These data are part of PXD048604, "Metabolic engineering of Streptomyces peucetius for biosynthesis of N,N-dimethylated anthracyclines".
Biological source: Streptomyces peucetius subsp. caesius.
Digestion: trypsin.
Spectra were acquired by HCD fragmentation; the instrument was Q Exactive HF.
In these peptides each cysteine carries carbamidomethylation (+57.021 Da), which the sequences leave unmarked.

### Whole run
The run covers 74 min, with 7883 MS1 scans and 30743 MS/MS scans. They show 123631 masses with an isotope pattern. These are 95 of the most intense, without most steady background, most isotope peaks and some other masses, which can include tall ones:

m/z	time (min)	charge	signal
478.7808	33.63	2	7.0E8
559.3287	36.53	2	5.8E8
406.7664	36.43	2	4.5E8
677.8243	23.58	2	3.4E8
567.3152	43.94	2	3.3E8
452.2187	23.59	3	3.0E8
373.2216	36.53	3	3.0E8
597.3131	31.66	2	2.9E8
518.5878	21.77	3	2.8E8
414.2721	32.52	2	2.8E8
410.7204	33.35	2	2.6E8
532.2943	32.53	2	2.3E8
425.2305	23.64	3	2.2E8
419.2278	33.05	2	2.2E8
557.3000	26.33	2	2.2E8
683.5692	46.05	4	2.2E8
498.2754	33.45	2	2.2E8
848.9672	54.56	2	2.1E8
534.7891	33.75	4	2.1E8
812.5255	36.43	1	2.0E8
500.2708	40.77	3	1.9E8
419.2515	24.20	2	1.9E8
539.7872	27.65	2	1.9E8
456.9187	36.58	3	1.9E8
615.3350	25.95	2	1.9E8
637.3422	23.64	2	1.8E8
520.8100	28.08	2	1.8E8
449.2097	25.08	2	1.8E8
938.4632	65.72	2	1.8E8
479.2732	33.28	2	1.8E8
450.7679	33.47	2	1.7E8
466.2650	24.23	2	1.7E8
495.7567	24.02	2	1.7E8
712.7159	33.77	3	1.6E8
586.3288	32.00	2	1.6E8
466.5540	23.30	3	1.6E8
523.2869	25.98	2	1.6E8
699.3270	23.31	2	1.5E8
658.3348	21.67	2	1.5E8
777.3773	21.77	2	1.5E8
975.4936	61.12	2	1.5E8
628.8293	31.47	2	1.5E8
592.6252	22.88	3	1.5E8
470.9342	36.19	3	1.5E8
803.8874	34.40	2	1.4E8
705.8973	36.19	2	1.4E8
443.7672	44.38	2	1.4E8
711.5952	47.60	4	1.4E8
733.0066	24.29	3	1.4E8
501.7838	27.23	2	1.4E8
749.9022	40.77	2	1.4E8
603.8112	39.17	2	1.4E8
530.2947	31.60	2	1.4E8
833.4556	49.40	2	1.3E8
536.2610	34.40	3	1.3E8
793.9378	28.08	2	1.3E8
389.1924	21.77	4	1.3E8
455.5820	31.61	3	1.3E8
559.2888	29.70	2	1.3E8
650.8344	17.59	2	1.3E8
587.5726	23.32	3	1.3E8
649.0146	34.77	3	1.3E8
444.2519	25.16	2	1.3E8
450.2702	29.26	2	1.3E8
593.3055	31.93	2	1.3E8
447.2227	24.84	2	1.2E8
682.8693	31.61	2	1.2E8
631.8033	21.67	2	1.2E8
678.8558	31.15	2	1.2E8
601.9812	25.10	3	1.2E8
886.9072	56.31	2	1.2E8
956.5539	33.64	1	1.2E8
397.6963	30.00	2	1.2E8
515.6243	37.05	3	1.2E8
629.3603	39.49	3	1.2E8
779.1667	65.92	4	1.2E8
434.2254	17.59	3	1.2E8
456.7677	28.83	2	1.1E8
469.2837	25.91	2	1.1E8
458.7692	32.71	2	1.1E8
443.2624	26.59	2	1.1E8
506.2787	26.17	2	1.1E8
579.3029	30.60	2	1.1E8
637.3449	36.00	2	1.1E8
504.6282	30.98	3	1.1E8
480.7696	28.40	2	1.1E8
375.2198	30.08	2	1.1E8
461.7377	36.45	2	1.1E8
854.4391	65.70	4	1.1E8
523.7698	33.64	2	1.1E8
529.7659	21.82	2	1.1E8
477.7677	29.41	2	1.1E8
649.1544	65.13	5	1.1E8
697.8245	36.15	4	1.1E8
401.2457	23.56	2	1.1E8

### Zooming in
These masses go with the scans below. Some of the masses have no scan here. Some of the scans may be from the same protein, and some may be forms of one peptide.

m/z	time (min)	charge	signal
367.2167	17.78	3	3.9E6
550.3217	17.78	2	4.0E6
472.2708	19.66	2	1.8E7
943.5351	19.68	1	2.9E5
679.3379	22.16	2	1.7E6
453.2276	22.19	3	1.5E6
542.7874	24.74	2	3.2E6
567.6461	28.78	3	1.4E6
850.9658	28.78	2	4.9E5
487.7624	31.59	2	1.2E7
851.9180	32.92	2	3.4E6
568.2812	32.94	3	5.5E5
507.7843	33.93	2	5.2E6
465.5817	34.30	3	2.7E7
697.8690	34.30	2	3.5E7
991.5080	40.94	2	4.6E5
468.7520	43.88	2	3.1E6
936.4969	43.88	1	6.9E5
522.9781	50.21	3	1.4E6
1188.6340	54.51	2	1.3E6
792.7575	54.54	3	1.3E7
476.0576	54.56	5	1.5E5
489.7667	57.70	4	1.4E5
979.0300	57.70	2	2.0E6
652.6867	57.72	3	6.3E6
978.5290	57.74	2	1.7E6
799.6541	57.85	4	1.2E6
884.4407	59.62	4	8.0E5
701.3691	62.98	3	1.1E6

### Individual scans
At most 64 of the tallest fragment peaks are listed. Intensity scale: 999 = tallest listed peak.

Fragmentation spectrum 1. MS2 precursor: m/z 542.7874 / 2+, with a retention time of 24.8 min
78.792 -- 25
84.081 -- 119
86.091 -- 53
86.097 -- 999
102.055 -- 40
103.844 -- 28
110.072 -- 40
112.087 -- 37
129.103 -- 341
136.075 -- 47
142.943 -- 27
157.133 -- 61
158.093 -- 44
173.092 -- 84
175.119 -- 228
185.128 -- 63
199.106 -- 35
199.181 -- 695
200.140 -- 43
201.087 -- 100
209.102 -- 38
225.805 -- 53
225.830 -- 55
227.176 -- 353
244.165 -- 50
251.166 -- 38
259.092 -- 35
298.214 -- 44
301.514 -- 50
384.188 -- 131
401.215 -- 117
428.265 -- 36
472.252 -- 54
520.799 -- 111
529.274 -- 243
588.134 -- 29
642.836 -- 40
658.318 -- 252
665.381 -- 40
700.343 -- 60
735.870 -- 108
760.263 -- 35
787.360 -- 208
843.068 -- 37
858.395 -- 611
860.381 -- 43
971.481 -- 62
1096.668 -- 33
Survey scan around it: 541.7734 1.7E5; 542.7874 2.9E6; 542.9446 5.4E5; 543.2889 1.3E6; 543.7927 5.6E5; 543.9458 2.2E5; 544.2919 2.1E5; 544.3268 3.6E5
Proposed peptides:
#1 ILAEEGAPER (secure, 99%)
Source protein: TatD family hydrolase (OGH68_14575, A0ABY6I6F9)
Labelled peaks: {"immonium L/I": 86.097, "immonium E": 102.055, "immonium R-NH3": 112.087, "internal-LA-CO": 157.133, "y1-NH3": 158.093, "internal-AE-CO": 173.092, "y1": 175.119, "internal-LA": 185.128, "a2": 199.181, "internal-AE": 201.087, "b2": 227.176, "internal-EE": 259.092, "b3": 298.214, "y3-NH3": 384.188, "y3": 401.215, "y4": 472.252, "y5": 529.274, "y6": 658.318, "y7": 787.360, "y8": 858.395, "y9": 971.481}

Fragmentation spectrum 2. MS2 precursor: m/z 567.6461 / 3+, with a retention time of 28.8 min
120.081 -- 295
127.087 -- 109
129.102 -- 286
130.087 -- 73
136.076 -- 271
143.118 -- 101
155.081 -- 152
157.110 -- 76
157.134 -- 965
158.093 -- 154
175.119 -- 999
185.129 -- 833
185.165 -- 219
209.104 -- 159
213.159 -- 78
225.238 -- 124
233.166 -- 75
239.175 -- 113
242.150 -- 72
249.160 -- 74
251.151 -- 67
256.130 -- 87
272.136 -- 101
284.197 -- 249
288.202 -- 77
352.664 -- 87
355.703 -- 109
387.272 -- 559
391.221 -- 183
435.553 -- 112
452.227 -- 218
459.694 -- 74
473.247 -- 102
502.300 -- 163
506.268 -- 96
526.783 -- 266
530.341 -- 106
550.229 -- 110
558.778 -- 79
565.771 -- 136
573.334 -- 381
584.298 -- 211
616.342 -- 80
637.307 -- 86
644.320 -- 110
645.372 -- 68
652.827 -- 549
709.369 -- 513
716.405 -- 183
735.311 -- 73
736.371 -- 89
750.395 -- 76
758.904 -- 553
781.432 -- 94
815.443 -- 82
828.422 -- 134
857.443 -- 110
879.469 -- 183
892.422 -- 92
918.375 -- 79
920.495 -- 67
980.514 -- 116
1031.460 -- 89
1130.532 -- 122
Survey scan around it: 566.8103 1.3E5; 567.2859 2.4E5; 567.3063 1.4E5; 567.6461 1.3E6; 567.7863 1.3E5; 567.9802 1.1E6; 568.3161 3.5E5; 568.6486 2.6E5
Proposed peptides:
#1 ALVIHDRDAHADVLR (secure, 99%)
Source protein: TatD family hydrolase (OGH68_14575, A0ABY6I6F9)
Labelled peaks: {"y1-H2O": 157.110, "a2": 157.134, "y1-NH3": 158.093, "y1": 175.119, "b2": 185.129, "internal-LV-CO": 185.165, "internal-AH": 209.104, "internal-LV": 213.159, "internal-IH": 251.151, "internal-DR": 272.136, "b3": 284.197, "y2": 288.202, "y6²⁺": 355.703, "y3": 387.272, "y7²⁺": 391.221, "y12³⁺": 473.247, "y4": 502.300, "y13³⁺": 506.268, "y9²⁺": 526.783, "y5": 573.334, "y10²⁺": 584.298, "y11²⁺": 652.827, "y12²⁺": 709.369, "y13-NH3²⁺": 750.395, "y13²⁺": 758.904, "y7": 781.432, "y14²⁺": 815.443, "b8": 920.495}

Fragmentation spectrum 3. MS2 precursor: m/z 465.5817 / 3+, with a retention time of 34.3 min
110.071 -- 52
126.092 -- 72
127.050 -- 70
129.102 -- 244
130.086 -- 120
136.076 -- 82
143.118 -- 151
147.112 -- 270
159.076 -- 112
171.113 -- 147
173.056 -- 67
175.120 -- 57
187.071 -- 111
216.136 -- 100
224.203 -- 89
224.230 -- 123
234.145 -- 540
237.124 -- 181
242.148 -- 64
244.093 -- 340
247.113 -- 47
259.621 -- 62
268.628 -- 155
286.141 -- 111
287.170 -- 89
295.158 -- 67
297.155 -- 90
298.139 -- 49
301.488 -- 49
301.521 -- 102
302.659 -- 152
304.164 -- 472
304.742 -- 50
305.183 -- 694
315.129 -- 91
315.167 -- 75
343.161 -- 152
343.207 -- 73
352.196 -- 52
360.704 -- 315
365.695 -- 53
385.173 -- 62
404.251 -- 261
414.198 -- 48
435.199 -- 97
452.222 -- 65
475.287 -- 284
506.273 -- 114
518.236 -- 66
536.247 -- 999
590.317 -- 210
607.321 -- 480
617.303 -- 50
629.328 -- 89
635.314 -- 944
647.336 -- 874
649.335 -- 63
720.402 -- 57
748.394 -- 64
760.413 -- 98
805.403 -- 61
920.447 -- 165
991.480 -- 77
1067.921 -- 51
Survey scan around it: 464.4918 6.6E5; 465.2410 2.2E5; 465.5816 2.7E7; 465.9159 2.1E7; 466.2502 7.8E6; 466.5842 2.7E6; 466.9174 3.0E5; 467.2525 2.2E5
Proposed peptides:
#1 TYRDVLGDAVASK (secure, 99%)
Source protein: SalK (OGH68_14355, A0ABY6I6C0)
Labelled peaks: {"y1-H2O": 129.102, "y1-NH3": 130.086, "immonium Y": 136.076, "internal-LG-CO": 143.118, "y1": 147.112, "internal-AS": 159.076, "internal-LG": 171.113, "internal-GD": 173.056, "internal-DA": 187.071, "y2-H2O": 216.136, "y2": 234.145, "a2": 237.124, "internal-AVA": 242.148, "internal-GDA": 244.093, "b4-H2O²⁺": 259.621, "b4²⁺": 268.628, "internal-LGD": 286.141, "y3-H2O": 287.170, "y3": 305.183, "y7-H2O²⁺": 315.167, "internal-GDAV": 343.161, "b6-H2O²⁺": 365.695, "y4": 404.251, "internal-YRD": 435.199, "b8-NH3²⁺": 452.222, "y5": 475.287, "b4-H2O": 518.236, "b4": 536.247, "y6": 590.317, "a5": 607.321, "b5-H2O": 617.303, "y7-H2O": 629.328, "b5": 635.314, "y7": 647.336, "a6": 720.402, "b6": 748.394, "y8": 760.413, "b8": 920.447, "b9": 991.480}

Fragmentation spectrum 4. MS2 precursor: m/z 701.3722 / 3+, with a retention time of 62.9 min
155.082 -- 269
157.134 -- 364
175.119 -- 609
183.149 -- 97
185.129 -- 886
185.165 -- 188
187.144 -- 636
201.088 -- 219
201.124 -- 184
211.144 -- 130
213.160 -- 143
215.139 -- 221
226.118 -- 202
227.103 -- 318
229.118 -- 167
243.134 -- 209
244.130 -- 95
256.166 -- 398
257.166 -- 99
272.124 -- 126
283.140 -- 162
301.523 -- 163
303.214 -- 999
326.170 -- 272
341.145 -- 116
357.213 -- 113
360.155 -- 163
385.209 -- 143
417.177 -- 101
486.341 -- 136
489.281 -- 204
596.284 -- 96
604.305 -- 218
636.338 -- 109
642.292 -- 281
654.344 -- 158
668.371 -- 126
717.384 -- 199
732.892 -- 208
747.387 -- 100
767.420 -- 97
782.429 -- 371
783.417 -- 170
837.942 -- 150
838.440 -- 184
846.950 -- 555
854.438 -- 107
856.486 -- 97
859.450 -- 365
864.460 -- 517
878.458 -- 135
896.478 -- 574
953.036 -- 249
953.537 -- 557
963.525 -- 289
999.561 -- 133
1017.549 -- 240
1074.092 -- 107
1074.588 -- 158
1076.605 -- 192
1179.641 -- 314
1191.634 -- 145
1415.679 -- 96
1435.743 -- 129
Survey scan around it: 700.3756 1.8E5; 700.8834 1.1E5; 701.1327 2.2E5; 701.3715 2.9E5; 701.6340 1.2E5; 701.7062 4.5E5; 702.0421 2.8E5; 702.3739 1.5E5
Proposed peptides:
#1 IAAEPGAGPFDLVFIDADKR (secure, 99%)
Source protein: O-methyltransferase (OGH68_10310, A0ABY6I4E5)
Labelled peaks: {"a2": 157.134, "y1": 175.119, "b2": 185.129, "internal-PGA": 226.118, "b3": 256.166, "internal-AAE": 272.124, "internal-PGAG": 283.140, "y2": 303.214, "a4": 357.213, "internal-PFD": 360.155, "b4": 385.209, "internal-GPFD": 417.177, "y4": 489.281, "y5": 604.305, "y6": 717.384, "y16²⁺": 859.450, "y7": 864.460, "y8": 963.525, "y9": 1076.605, "y10": 1191.634}

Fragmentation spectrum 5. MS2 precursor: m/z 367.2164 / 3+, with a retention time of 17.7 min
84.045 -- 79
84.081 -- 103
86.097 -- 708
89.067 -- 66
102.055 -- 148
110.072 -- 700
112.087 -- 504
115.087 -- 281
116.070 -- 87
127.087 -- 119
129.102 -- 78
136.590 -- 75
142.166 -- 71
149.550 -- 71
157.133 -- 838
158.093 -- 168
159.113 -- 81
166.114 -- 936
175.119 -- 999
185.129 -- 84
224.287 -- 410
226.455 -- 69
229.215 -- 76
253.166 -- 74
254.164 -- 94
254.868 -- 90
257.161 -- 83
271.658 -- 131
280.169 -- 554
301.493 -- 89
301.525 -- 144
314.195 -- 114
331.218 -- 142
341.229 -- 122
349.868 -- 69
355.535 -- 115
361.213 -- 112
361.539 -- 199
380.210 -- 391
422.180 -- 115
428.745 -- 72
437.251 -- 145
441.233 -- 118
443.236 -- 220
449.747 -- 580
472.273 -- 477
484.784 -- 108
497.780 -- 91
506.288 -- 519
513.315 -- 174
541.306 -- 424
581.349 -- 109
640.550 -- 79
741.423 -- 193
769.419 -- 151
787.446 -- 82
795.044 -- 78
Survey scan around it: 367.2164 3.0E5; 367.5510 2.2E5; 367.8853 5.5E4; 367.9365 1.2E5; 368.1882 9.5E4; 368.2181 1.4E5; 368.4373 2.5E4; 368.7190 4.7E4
Proposed peptides:
#1 ALRAEVERR (secure, 98%)
Source protein: SalK (OGH68_14355, A0ABY6I6C0)
Labelled peaks: {"immonium E-H2O": 84.045, "immonium L/I": 86.097, "immonium E": 102.055, "immonium R-NH3": 112.087, "a2": 157.133, "y1-NH3": 158.093, "y2²⁺": 166.114, "y1": 175.119, "b2": 185.129, "y4-NH3²⁺": 271.658, "y4²⁺": 280.169, "y2-NH3": 314.195, "y2": 331.218, "b3": 341.229, "precursor-H2O³⁺": 361.213, "precursor-NH3³⁺": 361.539, "y6²⁺": 380.210, "y3-NH3": 443.236, "y7-NH3²⁺": 449.747, "y8-NH3²⁺": 506.288, "a5": 513.315, "b5": 541.306, "a7": 741.423, "b7": 769.419}

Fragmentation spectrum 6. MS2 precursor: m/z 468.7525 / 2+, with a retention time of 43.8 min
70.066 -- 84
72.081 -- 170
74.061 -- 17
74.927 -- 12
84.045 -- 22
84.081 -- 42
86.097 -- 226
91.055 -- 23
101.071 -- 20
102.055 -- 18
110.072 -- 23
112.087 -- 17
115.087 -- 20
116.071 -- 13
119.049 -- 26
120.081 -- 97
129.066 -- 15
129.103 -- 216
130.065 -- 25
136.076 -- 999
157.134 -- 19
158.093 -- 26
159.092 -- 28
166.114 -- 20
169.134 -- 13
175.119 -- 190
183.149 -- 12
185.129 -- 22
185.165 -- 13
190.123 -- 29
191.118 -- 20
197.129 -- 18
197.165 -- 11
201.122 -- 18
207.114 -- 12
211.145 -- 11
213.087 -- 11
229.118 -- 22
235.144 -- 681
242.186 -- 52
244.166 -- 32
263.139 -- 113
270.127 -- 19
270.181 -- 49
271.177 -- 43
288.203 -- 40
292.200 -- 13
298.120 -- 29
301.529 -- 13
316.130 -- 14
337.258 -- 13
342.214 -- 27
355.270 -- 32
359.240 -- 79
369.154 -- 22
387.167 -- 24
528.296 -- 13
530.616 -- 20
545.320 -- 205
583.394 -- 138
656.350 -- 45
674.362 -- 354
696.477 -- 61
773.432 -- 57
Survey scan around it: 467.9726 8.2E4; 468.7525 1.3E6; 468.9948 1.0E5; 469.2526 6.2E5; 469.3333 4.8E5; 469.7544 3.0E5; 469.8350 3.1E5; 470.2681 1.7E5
Proposed peptides:
#1 YVEWALR (secure, 99%)
Source protein: O-methyltransferase (OGH68_10310, A0ABY6I4E5)
Labelled peaks: {"immonium V": 72.081, "immonium E-H2O": 84.045, "immonium L/I": 86.097, "immonium E": 102.055, "immonium R-NH3": 112.087, "immonium Y": 136.076, "internal-AL-CO": 157.134, "y1-NH3": 158.093, "immonium W": 159.092, "y1": 175.119, "internal-AL": 185.129, "internal-VE-CO": 201.122, "internal-VE": 229.118, "a2": 235.144, "b2": 263.139, "y2-NH3": 271.177, "y2": 288.203, "internal-EW-H2O": 298.120, "internal-EW": 316.130, "y3-NH3": 342.214, "y3": 359.240, "internal-EWA-H2O": 369.154, "internal-EWA": 387.167, "y4-NH3": 528.296, "y4": 545.320, "y5-H2O": 656.350, "y5": 674.362, "y6": 773.432}

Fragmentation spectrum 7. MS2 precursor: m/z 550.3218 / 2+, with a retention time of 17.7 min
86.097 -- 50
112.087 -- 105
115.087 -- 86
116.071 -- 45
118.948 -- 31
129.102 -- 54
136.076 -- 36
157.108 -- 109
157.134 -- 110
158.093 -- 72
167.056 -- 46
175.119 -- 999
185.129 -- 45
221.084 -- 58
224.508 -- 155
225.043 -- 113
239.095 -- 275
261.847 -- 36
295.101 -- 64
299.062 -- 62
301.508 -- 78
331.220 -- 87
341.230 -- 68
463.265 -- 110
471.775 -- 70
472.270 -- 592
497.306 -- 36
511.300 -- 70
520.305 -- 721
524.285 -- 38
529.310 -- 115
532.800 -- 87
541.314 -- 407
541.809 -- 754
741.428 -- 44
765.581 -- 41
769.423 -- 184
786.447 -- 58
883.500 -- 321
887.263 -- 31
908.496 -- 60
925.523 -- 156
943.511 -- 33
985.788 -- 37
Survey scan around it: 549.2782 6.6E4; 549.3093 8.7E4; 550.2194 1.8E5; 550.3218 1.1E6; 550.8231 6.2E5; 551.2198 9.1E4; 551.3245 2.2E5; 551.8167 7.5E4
Same neutral mass as scan 5, in a different charge state and at about the same time. The peaks in common include that scan's b2, b3, b5, b7, y1 and y2.
Proposed peptides:
#1 ALRAEVERR (probable, 95%)
Source protein: SalK (OGH68_14355, A0ABY6I6C0)
Labelled peaks: {"immonium L/I": 86.097, "immonium R-NH3": 112.087, "y1-H2O": 157.108, "a2": 157.134, "y1-NH3": 158.093, "y1": 175.119, "b2": 185.129, "y2": 331.220, "b3": 341.230, "b8²⁺": 463.265, "b5-NH3": 524.285, "b5": 541.314, "precursor-NH3²⁺": 541.809, "a7": 741.428, "b7": 769.423, "b8-NH3": 908.496, "b8": 925.523}

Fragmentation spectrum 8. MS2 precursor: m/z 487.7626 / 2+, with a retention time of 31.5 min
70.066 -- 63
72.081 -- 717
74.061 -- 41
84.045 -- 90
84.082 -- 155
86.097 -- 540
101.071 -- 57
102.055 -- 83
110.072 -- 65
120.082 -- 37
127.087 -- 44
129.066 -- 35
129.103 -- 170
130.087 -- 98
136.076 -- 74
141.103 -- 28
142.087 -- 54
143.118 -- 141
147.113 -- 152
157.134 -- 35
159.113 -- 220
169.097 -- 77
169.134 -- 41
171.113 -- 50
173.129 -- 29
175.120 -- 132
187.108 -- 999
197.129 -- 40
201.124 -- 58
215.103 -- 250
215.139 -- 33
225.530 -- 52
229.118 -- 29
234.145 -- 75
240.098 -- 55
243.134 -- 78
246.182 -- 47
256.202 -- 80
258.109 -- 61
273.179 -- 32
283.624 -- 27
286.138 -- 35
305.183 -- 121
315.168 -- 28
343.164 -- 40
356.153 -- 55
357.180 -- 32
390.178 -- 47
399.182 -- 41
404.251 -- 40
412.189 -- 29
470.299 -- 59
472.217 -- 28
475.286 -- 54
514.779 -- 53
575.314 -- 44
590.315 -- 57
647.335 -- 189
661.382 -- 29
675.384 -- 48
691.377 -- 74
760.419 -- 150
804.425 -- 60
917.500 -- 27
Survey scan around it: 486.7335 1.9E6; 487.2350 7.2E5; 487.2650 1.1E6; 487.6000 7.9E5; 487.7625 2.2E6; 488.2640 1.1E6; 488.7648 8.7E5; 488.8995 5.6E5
Compared with scan 3, this peptide measures about 420.21 Da lighter. The peaks in common include scan 3's y1, y2, y3, y4, y5, y6, y7 and y8. Shifted by that mass: scan 3's b5 to 215.103 (b2 here).
Proposed peptides:
#1 DVLGDAVASK (secure, 99%)
Source protein: SalK (OGH68_14355, A0ABY6I6C0)
Labelled peaks: {"immonium V": 72.081, "immonium K-NH3": 84.082, "immonium L/I": 86.097, "y1-H2O": 129.103, "y1-NH3": 130.087, "internal-LG-CO": 143.118, "y1": 147.113, "internal-LG": 171.113, "a2": 187.108, "b2": 215.103, "y2": 234.145, "internal-LGD": 286.138, "y3": 305.183, "y7-H2O²⁺": 315.168, "internal-GDAV": 343.164, "internal-LGDA": 357.180, "y4": 404.251, "y5": 475.286, "y6": 590.315, "y7": 647.335, "y8": 760.419}

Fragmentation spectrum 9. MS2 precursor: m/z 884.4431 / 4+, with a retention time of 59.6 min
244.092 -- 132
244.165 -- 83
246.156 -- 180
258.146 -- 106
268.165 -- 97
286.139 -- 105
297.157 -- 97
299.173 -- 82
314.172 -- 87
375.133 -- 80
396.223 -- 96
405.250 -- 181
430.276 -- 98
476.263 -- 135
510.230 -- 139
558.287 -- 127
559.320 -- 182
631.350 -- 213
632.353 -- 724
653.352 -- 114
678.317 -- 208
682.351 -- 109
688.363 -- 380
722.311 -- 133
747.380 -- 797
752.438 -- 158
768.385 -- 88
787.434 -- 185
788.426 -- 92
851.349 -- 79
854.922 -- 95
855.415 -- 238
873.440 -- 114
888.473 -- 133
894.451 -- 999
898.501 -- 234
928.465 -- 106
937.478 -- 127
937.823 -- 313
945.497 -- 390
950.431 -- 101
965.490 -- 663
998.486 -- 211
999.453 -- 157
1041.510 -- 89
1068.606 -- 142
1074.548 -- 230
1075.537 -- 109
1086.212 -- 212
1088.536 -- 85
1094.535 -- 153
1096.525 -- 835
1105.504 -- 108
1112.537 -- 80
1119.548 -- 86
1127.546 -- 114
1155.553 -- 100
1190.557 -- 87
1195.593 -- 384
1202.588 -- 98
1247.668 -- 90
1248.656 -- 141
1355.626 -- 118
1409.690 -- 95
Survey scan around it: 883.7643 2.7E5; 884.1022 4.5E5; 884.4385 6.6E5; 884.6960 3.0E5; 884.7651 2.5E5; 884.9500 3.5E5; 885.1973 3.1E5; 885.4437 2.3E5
Proposed peptides:
#1 SAPPPLPEPLGVAVADSHTHLDMQEGTVEEALAR (probable, 90%)
Source protein: TatD family hydrolase (OGH68_14575, A0ABY6I6F9)
Labelled peaks: {"y2": 246.156, "internal-GTV": 258.146, "internal-PLG": 268.165, "internal-VAD": 286.139, "internal-EAL": 314.172, "internal-DMQ": 375.133, "internal-PPPL": 405.250, "y4": 430.276, "y5": 559.320, "y6": 688.363, "y7": 787.434, "y8": 888.473, "y9-NH3": 928.465, "y9": 945.497, "y10": 1074.548, "y20²⁺": 1105.504, "y22²⁺": 1190.557, "y11": 1202.588}

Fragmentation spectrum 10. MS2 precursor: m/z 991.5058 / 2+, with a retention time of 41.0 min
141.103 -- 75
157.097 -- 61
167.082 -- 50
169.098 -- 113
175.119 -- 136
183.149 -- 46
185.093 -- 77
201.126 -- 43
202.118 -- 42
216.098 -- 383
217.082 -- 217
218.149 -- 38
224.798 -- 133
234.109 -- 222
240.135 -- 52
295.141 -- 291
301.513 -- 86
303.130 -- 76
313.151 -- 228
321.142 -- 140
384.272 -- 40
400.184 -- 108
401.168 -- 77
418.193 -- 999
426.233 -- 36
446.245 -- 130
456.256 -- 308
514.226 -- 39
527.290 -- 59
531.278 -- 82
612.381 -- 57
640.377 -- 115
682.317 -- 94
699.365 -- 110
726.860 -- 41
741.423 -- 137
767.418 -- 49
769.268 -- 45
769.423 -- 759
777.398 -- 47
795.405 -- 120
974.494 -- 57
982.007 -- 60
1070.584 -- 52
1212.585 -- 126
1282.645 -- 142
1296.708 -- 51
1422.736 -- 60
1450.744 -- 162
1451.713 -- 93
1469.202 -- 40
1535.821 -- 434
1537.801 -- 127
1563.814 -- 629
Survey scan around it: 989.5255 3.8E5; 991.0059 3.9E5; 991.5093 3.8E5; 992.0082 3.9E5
Proposed peptides:
#1 RALDALEPGTGGGSPALPSQS as its M+1 isotope (probable, 90%)
Labelled peaks: {"internal-PA-CO": 141.103, "internal-SP-CO": 157.097, "internal-SP-H2O": 167.082, "internal-PA": 169.098, "internal-SP": 185.093, "y2-H2O": 216.098, "y2-NH3": 217.082, "y2": 234.109, "internal-PSQ-H2O": 295.141, "y3-H2O": 303.130, "internal-PSQ": 313.151, "y3": 321.142, "y4-H2O": 400.184, "y4-NH3": 401.168, "y4": 418.193, "internal-LPSQ": 426.233, "b4": 456.256, "b5": 527.290, "y5": 531.278, "a6": 612.381, "b6": 640.377, "y7": 699.365, "a7": 741.423, "b7": 769.423, "precursor-H2O²⁺": 982.007, "y14": 1212.585, "b14": 1282.645, "a16": 1422.736, "b16": 1450.744, "a17": 1535.821, "b17": 1563.814}

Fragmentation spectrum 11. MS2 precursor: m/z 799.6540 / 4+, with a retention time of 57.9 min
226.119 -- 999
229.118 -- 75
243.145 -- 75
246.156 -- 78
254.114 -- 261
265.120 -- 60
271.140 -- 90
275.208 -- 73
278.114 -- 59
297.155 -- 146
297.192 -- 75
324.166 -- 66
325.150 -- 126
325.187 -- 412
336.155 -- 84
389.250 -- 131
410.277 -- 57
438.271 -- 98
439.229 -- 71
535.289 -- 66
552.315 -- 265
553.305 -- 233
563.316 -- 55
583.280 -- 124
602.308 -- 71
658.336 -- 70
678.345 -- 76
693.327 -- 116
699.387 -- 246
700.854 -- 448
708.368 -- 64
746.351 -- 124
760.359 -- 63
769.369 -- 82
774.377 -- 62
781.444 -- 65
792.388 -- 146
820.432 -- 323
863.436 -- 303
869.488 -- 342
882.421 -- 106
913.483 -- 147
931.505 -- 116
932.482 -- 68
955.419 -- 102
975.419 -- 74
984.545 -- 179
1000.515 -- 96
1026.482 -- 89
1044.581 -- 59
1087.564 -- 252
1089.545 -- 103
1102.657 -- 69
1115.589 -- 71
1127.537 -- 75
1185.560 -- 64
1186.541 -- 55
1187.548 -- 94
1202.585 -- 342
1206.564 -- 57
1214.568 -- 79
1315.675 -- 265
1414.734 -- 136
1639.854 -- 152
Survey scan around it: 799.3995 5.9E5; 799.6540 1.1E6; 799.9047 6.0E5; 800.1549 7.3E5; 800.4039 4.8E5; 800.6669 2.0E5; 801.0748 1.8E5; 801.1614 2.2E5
Proposed peptides:
#1 QAAASTAYNDKTYAVPQVIDSMGIFYNKK as its M+1 isotope (probable, 90%)
Labelled peaks: {"internal-PQ": 226.119, "internal-ID": 229.118, "a3": 243.145, "b3-NH3": 254.114, "internal-TY": 265.120, "b3": 271.140, "y2": 275.208, "internal-YN": 278.114, "b4-H2O": 324.166, "b4-NH3": 325.150, "internal-VPQ": 325.187, "internal-TAY": 336.155, "y3": 389.250, "internal-PQVI": 438.271, "y11³⁺": 439.229, "y4-NH3": 535.289, "y4": 552.315, "b7-H2O": 583.280, "y11²⁺": 658.336, "b13²⁺": 693.327, "y5": 699.387, "b8-H2O": 746.351, "b15-H2O²⁺": 769.369, "y14²⁺": 820.432, "y7": 869.488, "b17-NH3²⁺": 882.421, "b10-H2O": 975.419, "y9": 1087.564, "y10-NH3": 1185.560, "y10": 1202.585, "y11": 1315.675, "y12": 1414.734, "y14": 1639.854}

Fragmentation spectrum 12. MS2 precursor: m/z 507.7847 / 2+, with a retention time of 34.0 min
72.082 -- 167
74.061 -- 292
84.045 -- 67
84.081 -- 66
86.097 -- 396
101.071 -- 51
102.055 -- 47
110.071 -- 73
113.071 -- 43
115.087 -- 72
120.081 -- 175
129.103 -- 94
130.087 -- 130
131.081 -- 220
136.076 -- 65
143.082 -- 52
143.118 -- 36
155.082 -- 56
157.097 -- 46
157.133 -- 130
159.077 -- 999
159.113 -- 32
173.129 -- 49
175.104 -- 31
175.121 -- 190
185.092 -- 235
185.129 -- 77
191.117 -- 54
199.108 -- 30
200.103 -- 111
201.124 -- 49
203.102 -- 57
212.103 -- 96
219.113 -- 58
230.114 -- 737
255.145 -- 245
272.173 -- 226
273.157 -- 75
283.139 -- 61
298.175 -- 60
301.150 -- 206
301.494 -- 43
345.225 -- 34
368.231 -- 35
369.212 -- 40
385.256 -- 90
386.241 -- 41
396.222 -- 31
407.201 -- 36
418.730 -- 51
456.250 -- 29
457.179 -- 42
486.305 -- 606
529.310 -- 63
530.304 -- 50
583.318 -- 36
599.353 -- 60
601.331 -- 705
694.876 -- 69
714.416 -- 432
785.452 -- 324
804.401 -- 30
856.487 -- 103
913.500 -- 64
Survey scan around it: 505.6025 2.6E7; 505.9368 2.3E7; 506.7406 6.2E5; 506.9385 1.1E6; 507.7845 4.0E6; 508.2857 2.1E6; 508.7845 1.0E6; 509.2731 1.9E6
Proposed peptides:
#1 TGAALDTLPR (secure, 99%)
Source protein: O-methyltransferase (OGH68_10310, A0ABY6I4E5)
Labelled peaks: {"a1": 74.061, "immonium L/I": 86.097, "internal-AA-CO": 115.087, "a2": 131.081, "internal-AA": 143.082, "internal-AL-CO": 157.133, "b2": 159.077, "y1": 175.121, "internal-AL": 185.129, "internal-GAA": 200.103, "b3-H2O": 212.103, "b3": 230.114, "y2-NH3": 255.145, "y2": 272.173, "a4": 273.157, "b4-H2O": 283.139, "b4": 301.150, "y3-NH3": 368.231, "y3": 385.256, "b5-H2O": 396.222, "y4": 486.305, "y5-H2O": 583.318, "y5": 601.331, "y6": 714.416, "y7": 785.452, "y8": 856.487}

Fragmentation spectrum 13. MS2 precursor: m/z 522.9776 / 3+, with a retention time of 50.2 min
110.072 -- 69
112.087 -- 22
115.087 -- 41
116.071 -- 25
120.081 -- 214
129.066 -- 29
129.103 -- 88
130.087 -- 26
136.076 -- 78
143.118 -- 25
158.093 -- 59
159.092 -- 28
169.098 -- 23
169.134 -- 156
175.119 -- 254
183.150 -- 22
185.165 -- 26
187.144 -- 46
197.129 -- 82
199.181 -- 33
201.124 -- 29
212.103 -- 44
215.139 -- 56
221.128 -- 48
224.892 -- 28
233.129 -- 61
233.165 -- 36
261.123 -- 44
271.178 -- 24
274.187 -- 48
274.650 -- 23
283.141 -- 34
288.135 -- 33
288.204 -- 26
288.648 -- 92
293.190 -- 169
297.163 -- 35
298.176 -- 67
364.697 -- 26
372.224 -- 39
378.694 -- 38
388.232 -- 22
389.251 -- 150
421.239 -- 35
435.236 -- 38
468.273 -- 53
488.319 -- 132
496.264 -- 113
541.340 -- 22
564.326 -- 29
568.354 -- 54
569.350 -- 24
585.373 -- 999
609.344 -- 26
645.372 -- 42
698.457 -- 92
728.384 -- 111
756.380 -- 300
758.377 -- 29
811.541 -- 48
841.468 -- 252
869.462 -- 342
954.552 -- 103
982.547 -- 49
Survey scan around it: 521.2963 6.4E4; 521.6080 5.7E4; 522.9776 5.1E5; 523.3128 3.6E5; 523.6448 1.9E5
Proposed peptides:
#1 GRPNAPYLIPVTLR (secure, 99%)
Source protein: TatD family hydrolase (OGH68_14575, A0ABY6I6F9)
Labelled peaks: {"immonium R-NH3": 112.087, "immonium Y": 136.076, "y1-NH3": 158.093, "internal-AP": 169.098, "internal-PV-CO": 169.134, "y1": 175.119, "internal-TL-CO": 187.144, "internal-PV": 197.129, "internal-VT": 201.124, "internal-PN": 212.103, "internal-TL": 215.139, "internal-PY-CO": 233.129, "internal-PY": 261.123, "y2-NH3": 271.178, "internal-PNA": 283.141, "y2": 288.204, "b6-NH3²⁺": 288.648, "y5²⁺": 293.190, "b6²⁺": 297.163, "internal-PVT": 298.176, "y3-NH3": 372.224, "b7²⁺": 378.694, "y3": 389.251, "b8²⁺": 435.236, "y4": 488.319, "b5": 496.264, "y5": 585.373, "y6": 698.457, "a7": 728.384, "b7": 756.380, "y7": 811.541, "a8": 841.468, "b8": 869.462, "a9": 954.552, "b9": 982.547}

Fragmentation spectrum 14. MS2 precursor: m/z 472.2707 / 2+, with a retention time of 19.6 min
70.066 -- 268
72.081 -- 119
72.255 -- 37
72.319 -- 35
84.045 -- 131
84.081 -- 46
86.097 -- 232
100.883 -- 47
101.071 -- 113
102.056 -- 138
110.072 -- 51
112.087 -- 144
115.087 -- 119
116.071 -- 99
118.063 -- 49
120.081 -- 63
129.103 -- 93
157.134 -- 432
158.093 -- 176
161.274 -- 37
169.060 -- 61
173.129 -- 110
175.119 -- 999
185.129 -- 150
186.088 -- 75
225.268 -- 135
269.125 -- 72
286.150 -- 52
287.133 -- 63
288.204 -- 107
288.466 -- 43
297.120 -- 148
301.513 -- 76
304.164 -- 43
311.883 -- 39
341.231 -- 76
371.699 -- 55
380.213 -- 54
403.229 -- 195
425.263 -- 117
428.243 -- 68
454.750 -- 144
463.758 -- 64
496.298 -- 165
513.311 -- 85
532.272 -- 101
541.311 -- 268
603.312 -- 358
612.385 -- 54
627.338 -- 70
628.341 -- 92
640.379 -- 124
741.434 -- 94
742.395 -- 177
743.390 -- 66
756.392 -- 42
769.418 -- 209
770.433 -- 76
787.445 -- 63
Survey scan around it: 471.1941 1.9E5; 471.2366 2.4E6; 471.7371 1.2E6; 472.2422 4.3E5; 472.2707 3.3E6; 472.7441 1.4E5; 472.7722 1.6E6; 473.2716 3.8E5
Compared with scan 5, the neutral mass is about 156.10 Da lighter. Shared peaks include scan 5's b2, b3, b5, b7 and y1.
Proposed peptides:
#1 ALRAEVER (secure, 99%)
Source protein: SalK (OGH68_14355, A0ABY6I6C0)
Labelled peaks: {"immonium V": 72.081, "immonium E-H2O": 84.045, "immonium L/I": 86.097, "immonium E": 102.056, "immonium R-NH3": 112.087, "a2": 157.134, "y1-NH3": 158.093, "y1": 175.119, "b2": 185.129, "y2-H2O": 286.150, "y2-NH3": 287.133, "y2": 304.164, "b3": 341.231, "y6-NH3²⁺": 371.699, "y6²⁺": 380.213, "y3": 403.229, "y7-NH3²⁺": 428.243, "precursor-NH3²⁺": 463.758, "y4": 532.272, "b5": 541.311, "y5": 603.312, "a6": 612.385, "b6": 640.379, "y6-NH3": 742.395, "b7": 769.418}

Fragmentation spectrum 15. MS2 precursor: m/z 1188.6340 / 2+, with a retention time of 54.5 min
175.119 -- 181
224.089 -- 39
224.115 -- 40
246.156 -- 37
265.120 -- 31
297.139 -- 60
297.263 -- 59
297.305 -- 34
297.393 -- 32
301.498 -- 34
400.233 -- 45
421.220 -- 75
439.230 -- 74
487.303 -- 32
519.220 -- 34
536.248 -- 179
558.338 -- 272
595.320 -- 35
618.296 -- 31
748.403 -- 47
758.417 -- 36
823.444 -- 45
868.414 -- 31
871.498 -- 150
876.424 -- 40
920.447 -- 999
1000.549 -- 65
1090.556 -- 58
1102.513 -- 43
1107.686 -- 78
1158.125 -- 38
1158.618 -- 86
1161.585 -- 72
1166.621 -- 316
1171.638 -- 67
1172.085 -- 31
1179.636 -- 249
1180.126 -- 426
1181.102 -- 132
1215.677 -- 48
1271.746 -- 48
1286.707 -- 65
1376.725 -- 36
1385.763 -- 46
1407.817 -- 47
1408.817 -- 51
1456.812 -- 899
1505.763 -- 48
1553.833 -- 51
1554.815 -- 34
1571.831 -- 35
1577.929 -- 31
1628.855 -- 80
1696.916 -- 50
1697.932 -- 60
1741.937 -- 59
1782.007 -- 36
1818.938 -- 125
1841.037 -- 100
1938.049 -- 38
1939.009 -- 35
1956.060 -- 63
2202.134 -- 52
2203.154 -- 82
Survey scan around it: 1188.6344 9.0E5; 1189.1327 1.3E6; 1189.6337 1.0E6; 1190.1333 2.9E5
Against scan 3, the neutral mass is about 981.53 Da heavier. Shared peaks include that scan's b4, b6 and b8. Shifted by that mass: that scan's y2 to 1215.677 (y12 here), y3 to 1286.707 (y13 here), y4 to 1385.763 (y14 here), y5 to 1456.812 (y15 here), y6 to 1571.831 (y16 here).
Proposed peptides:
#1 TYRDVLGDAVASKELAEAAGLAR (secure, 99%)
Source protein: SalK (OGH68_14355, A0ABY6I6C0)
Labelled peaks: {"y1": 175.119, "y2": 246.156, "b2": 265.120, "b3": 421.220, "y5": 487.303, "b4-NH3": 519.220, "b4": 536.248, "y6": 558.338, "b5-NH3": 618.296, "b6": 748.403, "y8": 758.417, "y9": 871.498, "b8": 920.447, "y10": 1000.549, "b10": 1090.556, "b11": 1161.585, "precursor-H2O²⁺": 1179.636, "precursor-NH3²⁺": 1180.126, "y12": 1215.677, "y13": 1286.707, "b13": 1376.725, "y14": 1385.763, "y15": 1456.812, "b14": 1505.763, "y16-H2O": 1553.833, "y16-NH3": 1554.815, "y16": 1571.831, "y17": 1628.855, "y18": 1741.937, "b17": 1818.938, "y19": 1841.037, "y20-H2O": 1938.049, "y20-NH3": 1939.009, "y20": 1956.060, "b22": 2202.134, "b22+i": 2203.154}

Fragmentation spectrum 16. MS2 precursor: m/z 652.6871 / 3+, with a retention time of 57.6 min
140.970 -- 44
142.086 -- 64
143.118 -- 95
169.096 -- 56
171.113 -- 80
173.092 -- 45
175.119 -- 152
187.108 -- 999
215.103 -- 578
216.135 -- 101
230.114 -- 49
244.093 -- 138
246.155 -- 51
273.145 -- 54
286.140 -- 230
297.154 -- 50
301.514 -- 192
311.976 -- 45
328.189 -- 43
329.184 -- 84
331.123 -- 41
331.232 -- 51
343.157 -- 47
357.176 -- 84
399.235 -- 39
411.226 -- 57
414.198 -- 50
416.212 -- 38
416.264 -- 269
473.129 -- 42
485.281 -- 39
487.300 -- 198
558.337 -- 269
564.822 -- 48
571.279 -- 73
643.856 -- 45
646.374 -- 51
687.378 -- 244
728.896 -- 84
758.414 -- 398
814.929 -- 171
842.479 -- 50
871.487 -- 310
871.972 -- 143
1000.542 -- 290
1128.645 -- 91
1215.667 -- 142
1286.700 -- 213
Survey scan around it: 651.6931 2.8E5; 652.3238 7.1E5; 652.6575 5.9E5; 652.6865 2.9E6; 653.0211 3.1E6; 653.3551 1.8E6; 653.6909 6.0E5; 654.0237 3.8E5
Relative to scan 15, this peptide measures about 420.21 Da lighter. The peaks in common include scan 15's y2, y5, y6, y8, y9, y10, y12 and y13. Shifted by that mass: that scan's b6 to 328.189 (b3 here).
Proposed peptides:
#1 DVLGDAVASKELAEAAGLAR (secure, 99%)
Source protein: SalK (OGH68_14355, A0ABY6I6C0)
Labelled peaks: {"internal-LG-CO": 143.118, "internal-LG": 171.113, "y1": 175.119, "a2": 187.108, "b2": 215.103, "internal-SK": 216.135, "internal-GDA": 244.093, "y2": 246.155, "internal-LGD": 286.140, "b3": 328.189, "internal-AVAS": 329.184, "internal-LGDA": 357.176, "y4-NH3": 399.235, "internal-ASKE": 416.212, "y4": 416.264, "y5": 487.300, "y6": 558.337, "y11²⁺": 564.822, "b6": 571.279, "y13²⁺": 643.856, "y7": 687.378, "y15²⁺": 728.896, "y8": 758.414, "y17²⁺": 814.929, "y9": 871.487, "y10": 1000.542, "y11": 1128.645, "y12": 1215.667, "y13": 1286.700}

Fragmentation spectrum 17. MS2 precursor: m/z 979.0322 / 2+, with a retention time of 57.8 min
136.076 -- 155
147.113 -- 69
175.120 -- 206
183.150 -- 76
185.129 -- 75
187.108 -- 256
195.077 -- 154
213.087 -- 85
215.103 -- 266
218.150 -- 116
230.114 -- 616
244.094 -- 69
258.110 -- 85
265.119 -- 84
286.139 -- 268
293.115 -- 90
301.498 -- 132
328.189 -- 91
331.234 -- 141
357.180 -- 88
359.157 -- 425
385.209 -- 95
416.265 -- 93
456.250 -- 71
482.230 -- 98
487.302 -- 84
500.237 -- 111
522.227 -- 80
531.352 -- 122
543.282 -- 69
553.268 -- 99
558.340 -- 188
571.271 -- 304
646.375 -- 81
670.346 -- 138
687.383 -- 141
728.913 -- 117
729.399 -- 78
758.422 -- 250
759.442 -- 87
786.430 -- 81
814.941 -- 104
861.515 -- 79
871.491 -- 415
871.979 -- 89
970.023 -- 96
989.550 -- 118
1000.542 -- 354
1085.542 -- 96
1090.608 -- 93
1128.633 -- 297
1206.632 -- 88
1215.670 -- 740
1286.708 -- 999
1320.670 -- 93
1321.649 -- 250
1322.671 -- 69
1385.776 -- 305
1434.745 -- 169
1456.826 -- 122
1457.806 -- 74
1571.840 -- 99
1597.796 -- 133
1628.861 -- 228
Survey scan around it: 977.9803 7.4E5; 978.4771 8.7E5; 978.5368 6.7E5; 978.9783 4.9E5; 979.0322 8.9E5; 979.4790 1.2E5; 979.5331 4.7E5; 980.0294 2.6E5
Proposed peptides:
#1 DVLGDAVASKELAEAAGLAR as its M+1 isotope (secure, 99%)
Source protein: SalK (OGH68_14355, A0ABY6I6C0)
Labelled peaks: {"y1": 175.120, "internal-LA": 185.129, "a2": 187.108, "b2": 215.103, "internal-GDA": 244.094, "internal-LGD": 286.139, "b3": 328.189, "internal-LGDA": 357.180, "b4": 385.209, "y4": 416.265, "b5-H2O": 482.230, "y5": 487.302, "b5": 500.237, "b11²⁺": 543.282, "b6-H2O": 553.268, "y6": 558.340, "b6": 571.271, "b7": 670.346, "y7": 687.383, "y15²⁺": 728.913, "y8": 758.422, "y16²⁺": 786.430, "y17²⁺": 814.941, "y9": 871.491, "precursor-NH3²⁺": 970.023, "y10": 1000.542, "b11": 1085.542, "y11": 1128.633, "y12": 1215.670, "y13": 1286.708, "y14": 1385.776, "y15": 1456.826, "y16": 1571.840, "b17": 1597.796, "y17": 1628.861}

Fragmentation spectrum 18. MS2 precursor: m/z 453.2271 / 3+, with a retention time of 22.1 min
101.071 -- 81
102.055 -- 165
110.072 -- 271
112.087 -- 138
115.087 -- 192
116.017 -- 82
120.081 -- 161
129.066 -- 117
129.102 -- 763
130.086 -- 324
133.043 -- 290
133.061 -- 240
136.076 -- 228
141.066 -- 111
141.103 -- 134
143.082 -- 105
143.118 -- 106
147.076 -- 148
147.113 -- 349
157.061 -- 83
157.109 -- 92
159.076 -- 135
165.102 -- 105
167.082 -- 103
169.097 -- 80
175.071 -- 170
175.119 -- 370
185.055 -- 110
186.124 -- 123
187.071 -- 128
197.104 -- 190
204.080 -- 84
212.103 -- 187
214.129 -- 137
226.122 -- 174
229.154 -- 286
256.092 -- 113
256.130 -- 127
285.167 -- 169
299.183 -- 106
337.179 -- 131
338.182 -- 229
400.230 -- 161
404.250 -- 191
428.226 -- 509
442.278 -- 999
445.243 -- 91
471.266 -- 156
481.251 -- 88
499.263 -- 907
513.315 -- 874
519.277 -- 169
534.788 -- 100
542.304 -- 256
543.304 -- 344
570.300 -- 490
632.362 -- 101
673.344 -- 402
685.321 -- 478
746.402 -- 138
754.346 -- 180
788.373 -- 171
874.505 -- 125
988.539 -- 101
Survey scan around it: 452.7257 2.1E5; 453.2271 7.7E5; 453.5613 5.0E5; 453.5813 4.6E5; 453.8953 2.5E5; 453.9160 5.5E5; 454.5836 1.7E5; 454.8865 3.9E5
Proposed peptides:
#1 RAAEAADCAGRPL (secure, 99%)
Source protein: SalK (OGH68_14355, A0ABY6I6C0)
Labelled peaks: {"immonium E": 102.055, "immonium R-NH3": 112.087, "immonium C(cam)": 133.043, "y2": 229.154, "internal-AGR": 285.167, "b3": 299.183, "y6²⁺": 337.179, "a4": 400.230, "b4": 428.226, "y4": 442.278, "a5": 471.266, "b5-H2O": 481.251, "b5": 499.263, "y5": 513.315, "a6": 542.304, "b6": 570.300, "y6": 673.344, "b7": 685.321, "y7": 788.373}

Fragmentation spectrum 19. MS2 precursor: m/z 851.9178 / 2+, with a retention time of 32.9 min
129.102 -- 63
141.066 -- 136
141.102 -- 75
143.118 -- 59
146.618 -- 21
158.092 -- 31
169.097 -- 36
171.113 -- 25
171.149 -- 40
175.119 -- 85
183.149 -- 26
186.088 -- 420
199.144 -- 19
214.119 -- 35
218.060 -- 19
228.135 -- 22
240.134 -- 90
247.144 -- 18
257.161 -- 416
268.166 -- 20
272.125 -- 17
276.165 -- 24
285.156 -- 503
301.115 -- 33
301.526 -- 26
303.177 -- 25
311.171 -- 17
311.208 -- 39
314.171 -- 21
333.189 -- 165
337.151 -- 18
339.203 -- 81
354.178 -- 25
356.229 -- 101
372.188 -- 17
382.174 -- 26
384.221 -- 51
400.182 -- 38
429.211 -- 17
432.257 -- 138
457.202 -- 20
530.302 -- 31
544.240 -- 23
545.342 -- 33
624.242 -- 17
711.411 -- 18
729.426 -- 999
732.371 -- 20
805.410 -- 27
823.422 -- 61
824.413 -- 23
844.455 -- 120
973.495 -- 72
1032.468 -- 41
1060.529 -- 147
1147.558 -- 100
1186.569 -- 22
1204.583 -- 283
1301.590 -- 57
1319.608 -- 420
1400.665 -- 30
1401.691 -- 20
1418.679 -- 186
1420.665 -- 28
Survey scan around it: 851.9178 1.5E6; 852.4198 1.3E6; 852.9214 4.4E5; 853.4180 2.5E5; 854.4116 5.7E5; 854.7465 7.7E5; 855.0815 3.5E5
Proposed peptides:
#1 GGAVVDGSSEDPSIVGTR (secure, 99%)
Source protein: O-methyltransferase (OGH68_10310, A0ABY6I4E5)
Labelled peaks: {"internal-AV-CO": 143.118, "a3": 158.092, "internal-AV": 171.113, "internal-VV-CO": 171.149, "y1": 175.119, "b3": 186.088, "internal-VV": 199.144, "internal-GAV": 228.135, "a4": 257.161, "internal-VDG": 272.125, "y2": 276.165, "b4": 285.156, "internal-VVD": 314.171, "y3": 333.189, "a5": 356.229, "b5": 384.221, "y4": 432.257, "y5": 545.342, "y7-H2O": 711.411, "y7": 729.426, "y8": 844.455, "y9": 973.495, "y10": 1060.529, "y11": 1147.558, "y12-H2O": 1186.569, "y12": 1204.583, "y13-H2O": 1301.590, "y13": 1319.608, "y14-H2O": 1400.665, "y14": 1418.679}

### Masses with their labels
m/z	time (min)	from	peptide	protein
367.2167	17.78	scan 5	ALRAEVERR	SalK (A0ABY6I6C0)
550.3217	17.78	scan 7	ALRAEVERR	SalK (A0ABY6I6C0)
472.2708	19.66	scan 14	ALRAEVER	SalK (A0ABY6I6C0)
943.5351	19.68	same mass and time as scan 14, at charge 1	ALRAEVER	SalK (A0ABY6I6C0)
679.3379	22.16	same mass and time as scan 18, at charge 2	RAAEAADCAGRPL	SalK (A0ABY6I6C0)
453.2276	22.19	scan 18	RAAEAADCAGRPL	SalK (A0ABY6I6C0)
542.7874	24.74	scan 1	ILAEEGAPER	TatD family hydrolase (A0ABY6I6F9)
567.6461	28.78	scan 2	ALVIHDRDAHADVLR	TatD family hydrolase (A0ABY6I6F9)
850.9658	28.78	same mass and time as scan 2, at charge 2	ALVIHDRDAHADVLR	TatD family hydrolase (A0ABY6I6F9)
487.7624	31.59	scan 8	DVLGDAVASK	SalK (A0ABY6I6C0)
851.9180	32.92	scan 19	GGAVVDGSSEDPSIVGTR	O-methyltransferase (A0ABY6I4E5)
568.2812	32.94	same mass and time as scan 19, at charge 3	GGAVVDGSSEDPSIVGTR	O-methyltransferase (A0ABY6I4E5)
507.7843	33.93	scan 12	TGAALDTLPR	O-methyltransferase (A0ABY6I4E5)
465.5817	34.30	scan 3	TYRDVLGDAVASK	SalK (A0ABY6I6C0)
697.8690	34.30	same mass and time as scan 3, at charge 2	TYRDVLGDAVASK	SalK (A0ABY6I6C0)
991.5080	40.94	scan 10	RALDALEPGTGGGSPALPSQS as its M+1 isotope	-
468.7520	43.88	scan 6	YVEWALR	O-methyltransferase (A0ABY6I4E5)
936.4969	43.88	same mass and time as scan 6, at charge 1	YVEWALR	O-methyltransferase (A0ABY6I4E5)
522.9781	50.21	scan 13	GRPNAPYLIPVTLR	TatD family hydrolase (A0ABY6I6F9)
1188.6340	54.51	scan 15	TYRDVLGDAVASKELAEAAGLAR	SalK (A0ABY6I6C0)
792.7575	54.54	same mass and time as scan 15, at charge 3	TYRDVLGDAVASKELAEAAGLAR	SalK (A0ABY6I6C0)
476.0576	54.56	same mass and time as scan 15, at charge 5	TYRDVLGDAVASKELAEAAGLAR	SalK (A0ABY6I6C0)
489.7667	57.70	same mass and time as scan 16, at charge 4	DVLGDAVASKELAEAAGLAR	SalK (A0ABY6I6C0)
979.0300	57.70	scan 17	DVLGDAVASKELAEAAGLAR as its M+1 isotope	SalK (A0ABY6I6C0)
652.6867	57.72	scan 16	DVLGDAVASKELAEAAGLAR	SalK (A0ABY6I6C0)
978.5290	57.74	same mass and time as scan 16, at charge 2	DVLGDAVASKELAEAAGLAR	SalK (A0ABY6I6C0)
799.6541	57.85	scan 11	QAAASTAYNDKTYAVPQVIDSMGIFYNKK as its M+1 isotope	-
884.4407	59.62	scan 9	SAPPPLPEPLGVAVADSHTHLDMQEGTVEEALAR	TatD family hydrolase (A0ABY6I6F9)
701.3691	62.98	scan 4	IAAEPGAGPFDLVFIDADKR	O-methyltransferase (A0ABY6I4E5)

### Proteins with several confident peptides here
- Scans 1, 2, 9 and 13: 4 peptides of TatD family hydrolase (OGH68_14575, A0ABY6I6F9). These scans cover residues 5-38, 170-194 and 259-272 of its 299 residues.
- Scans 3, 5, 7, 8, 14, 15, 16, 17 and 18: 7 peptides of SalK (OGH68_14355, A0ABY6I6C0). These scans cover residues 110-145 and 241-249 of its 297 residues.
- Scans 4, 6, 12 and 19: 4 peptides of O-methyltransferase (OGH68_10310, A0ABY6I4E5). These scans cover residues 115-144, 149-155 and 171-188 of its 223 residues.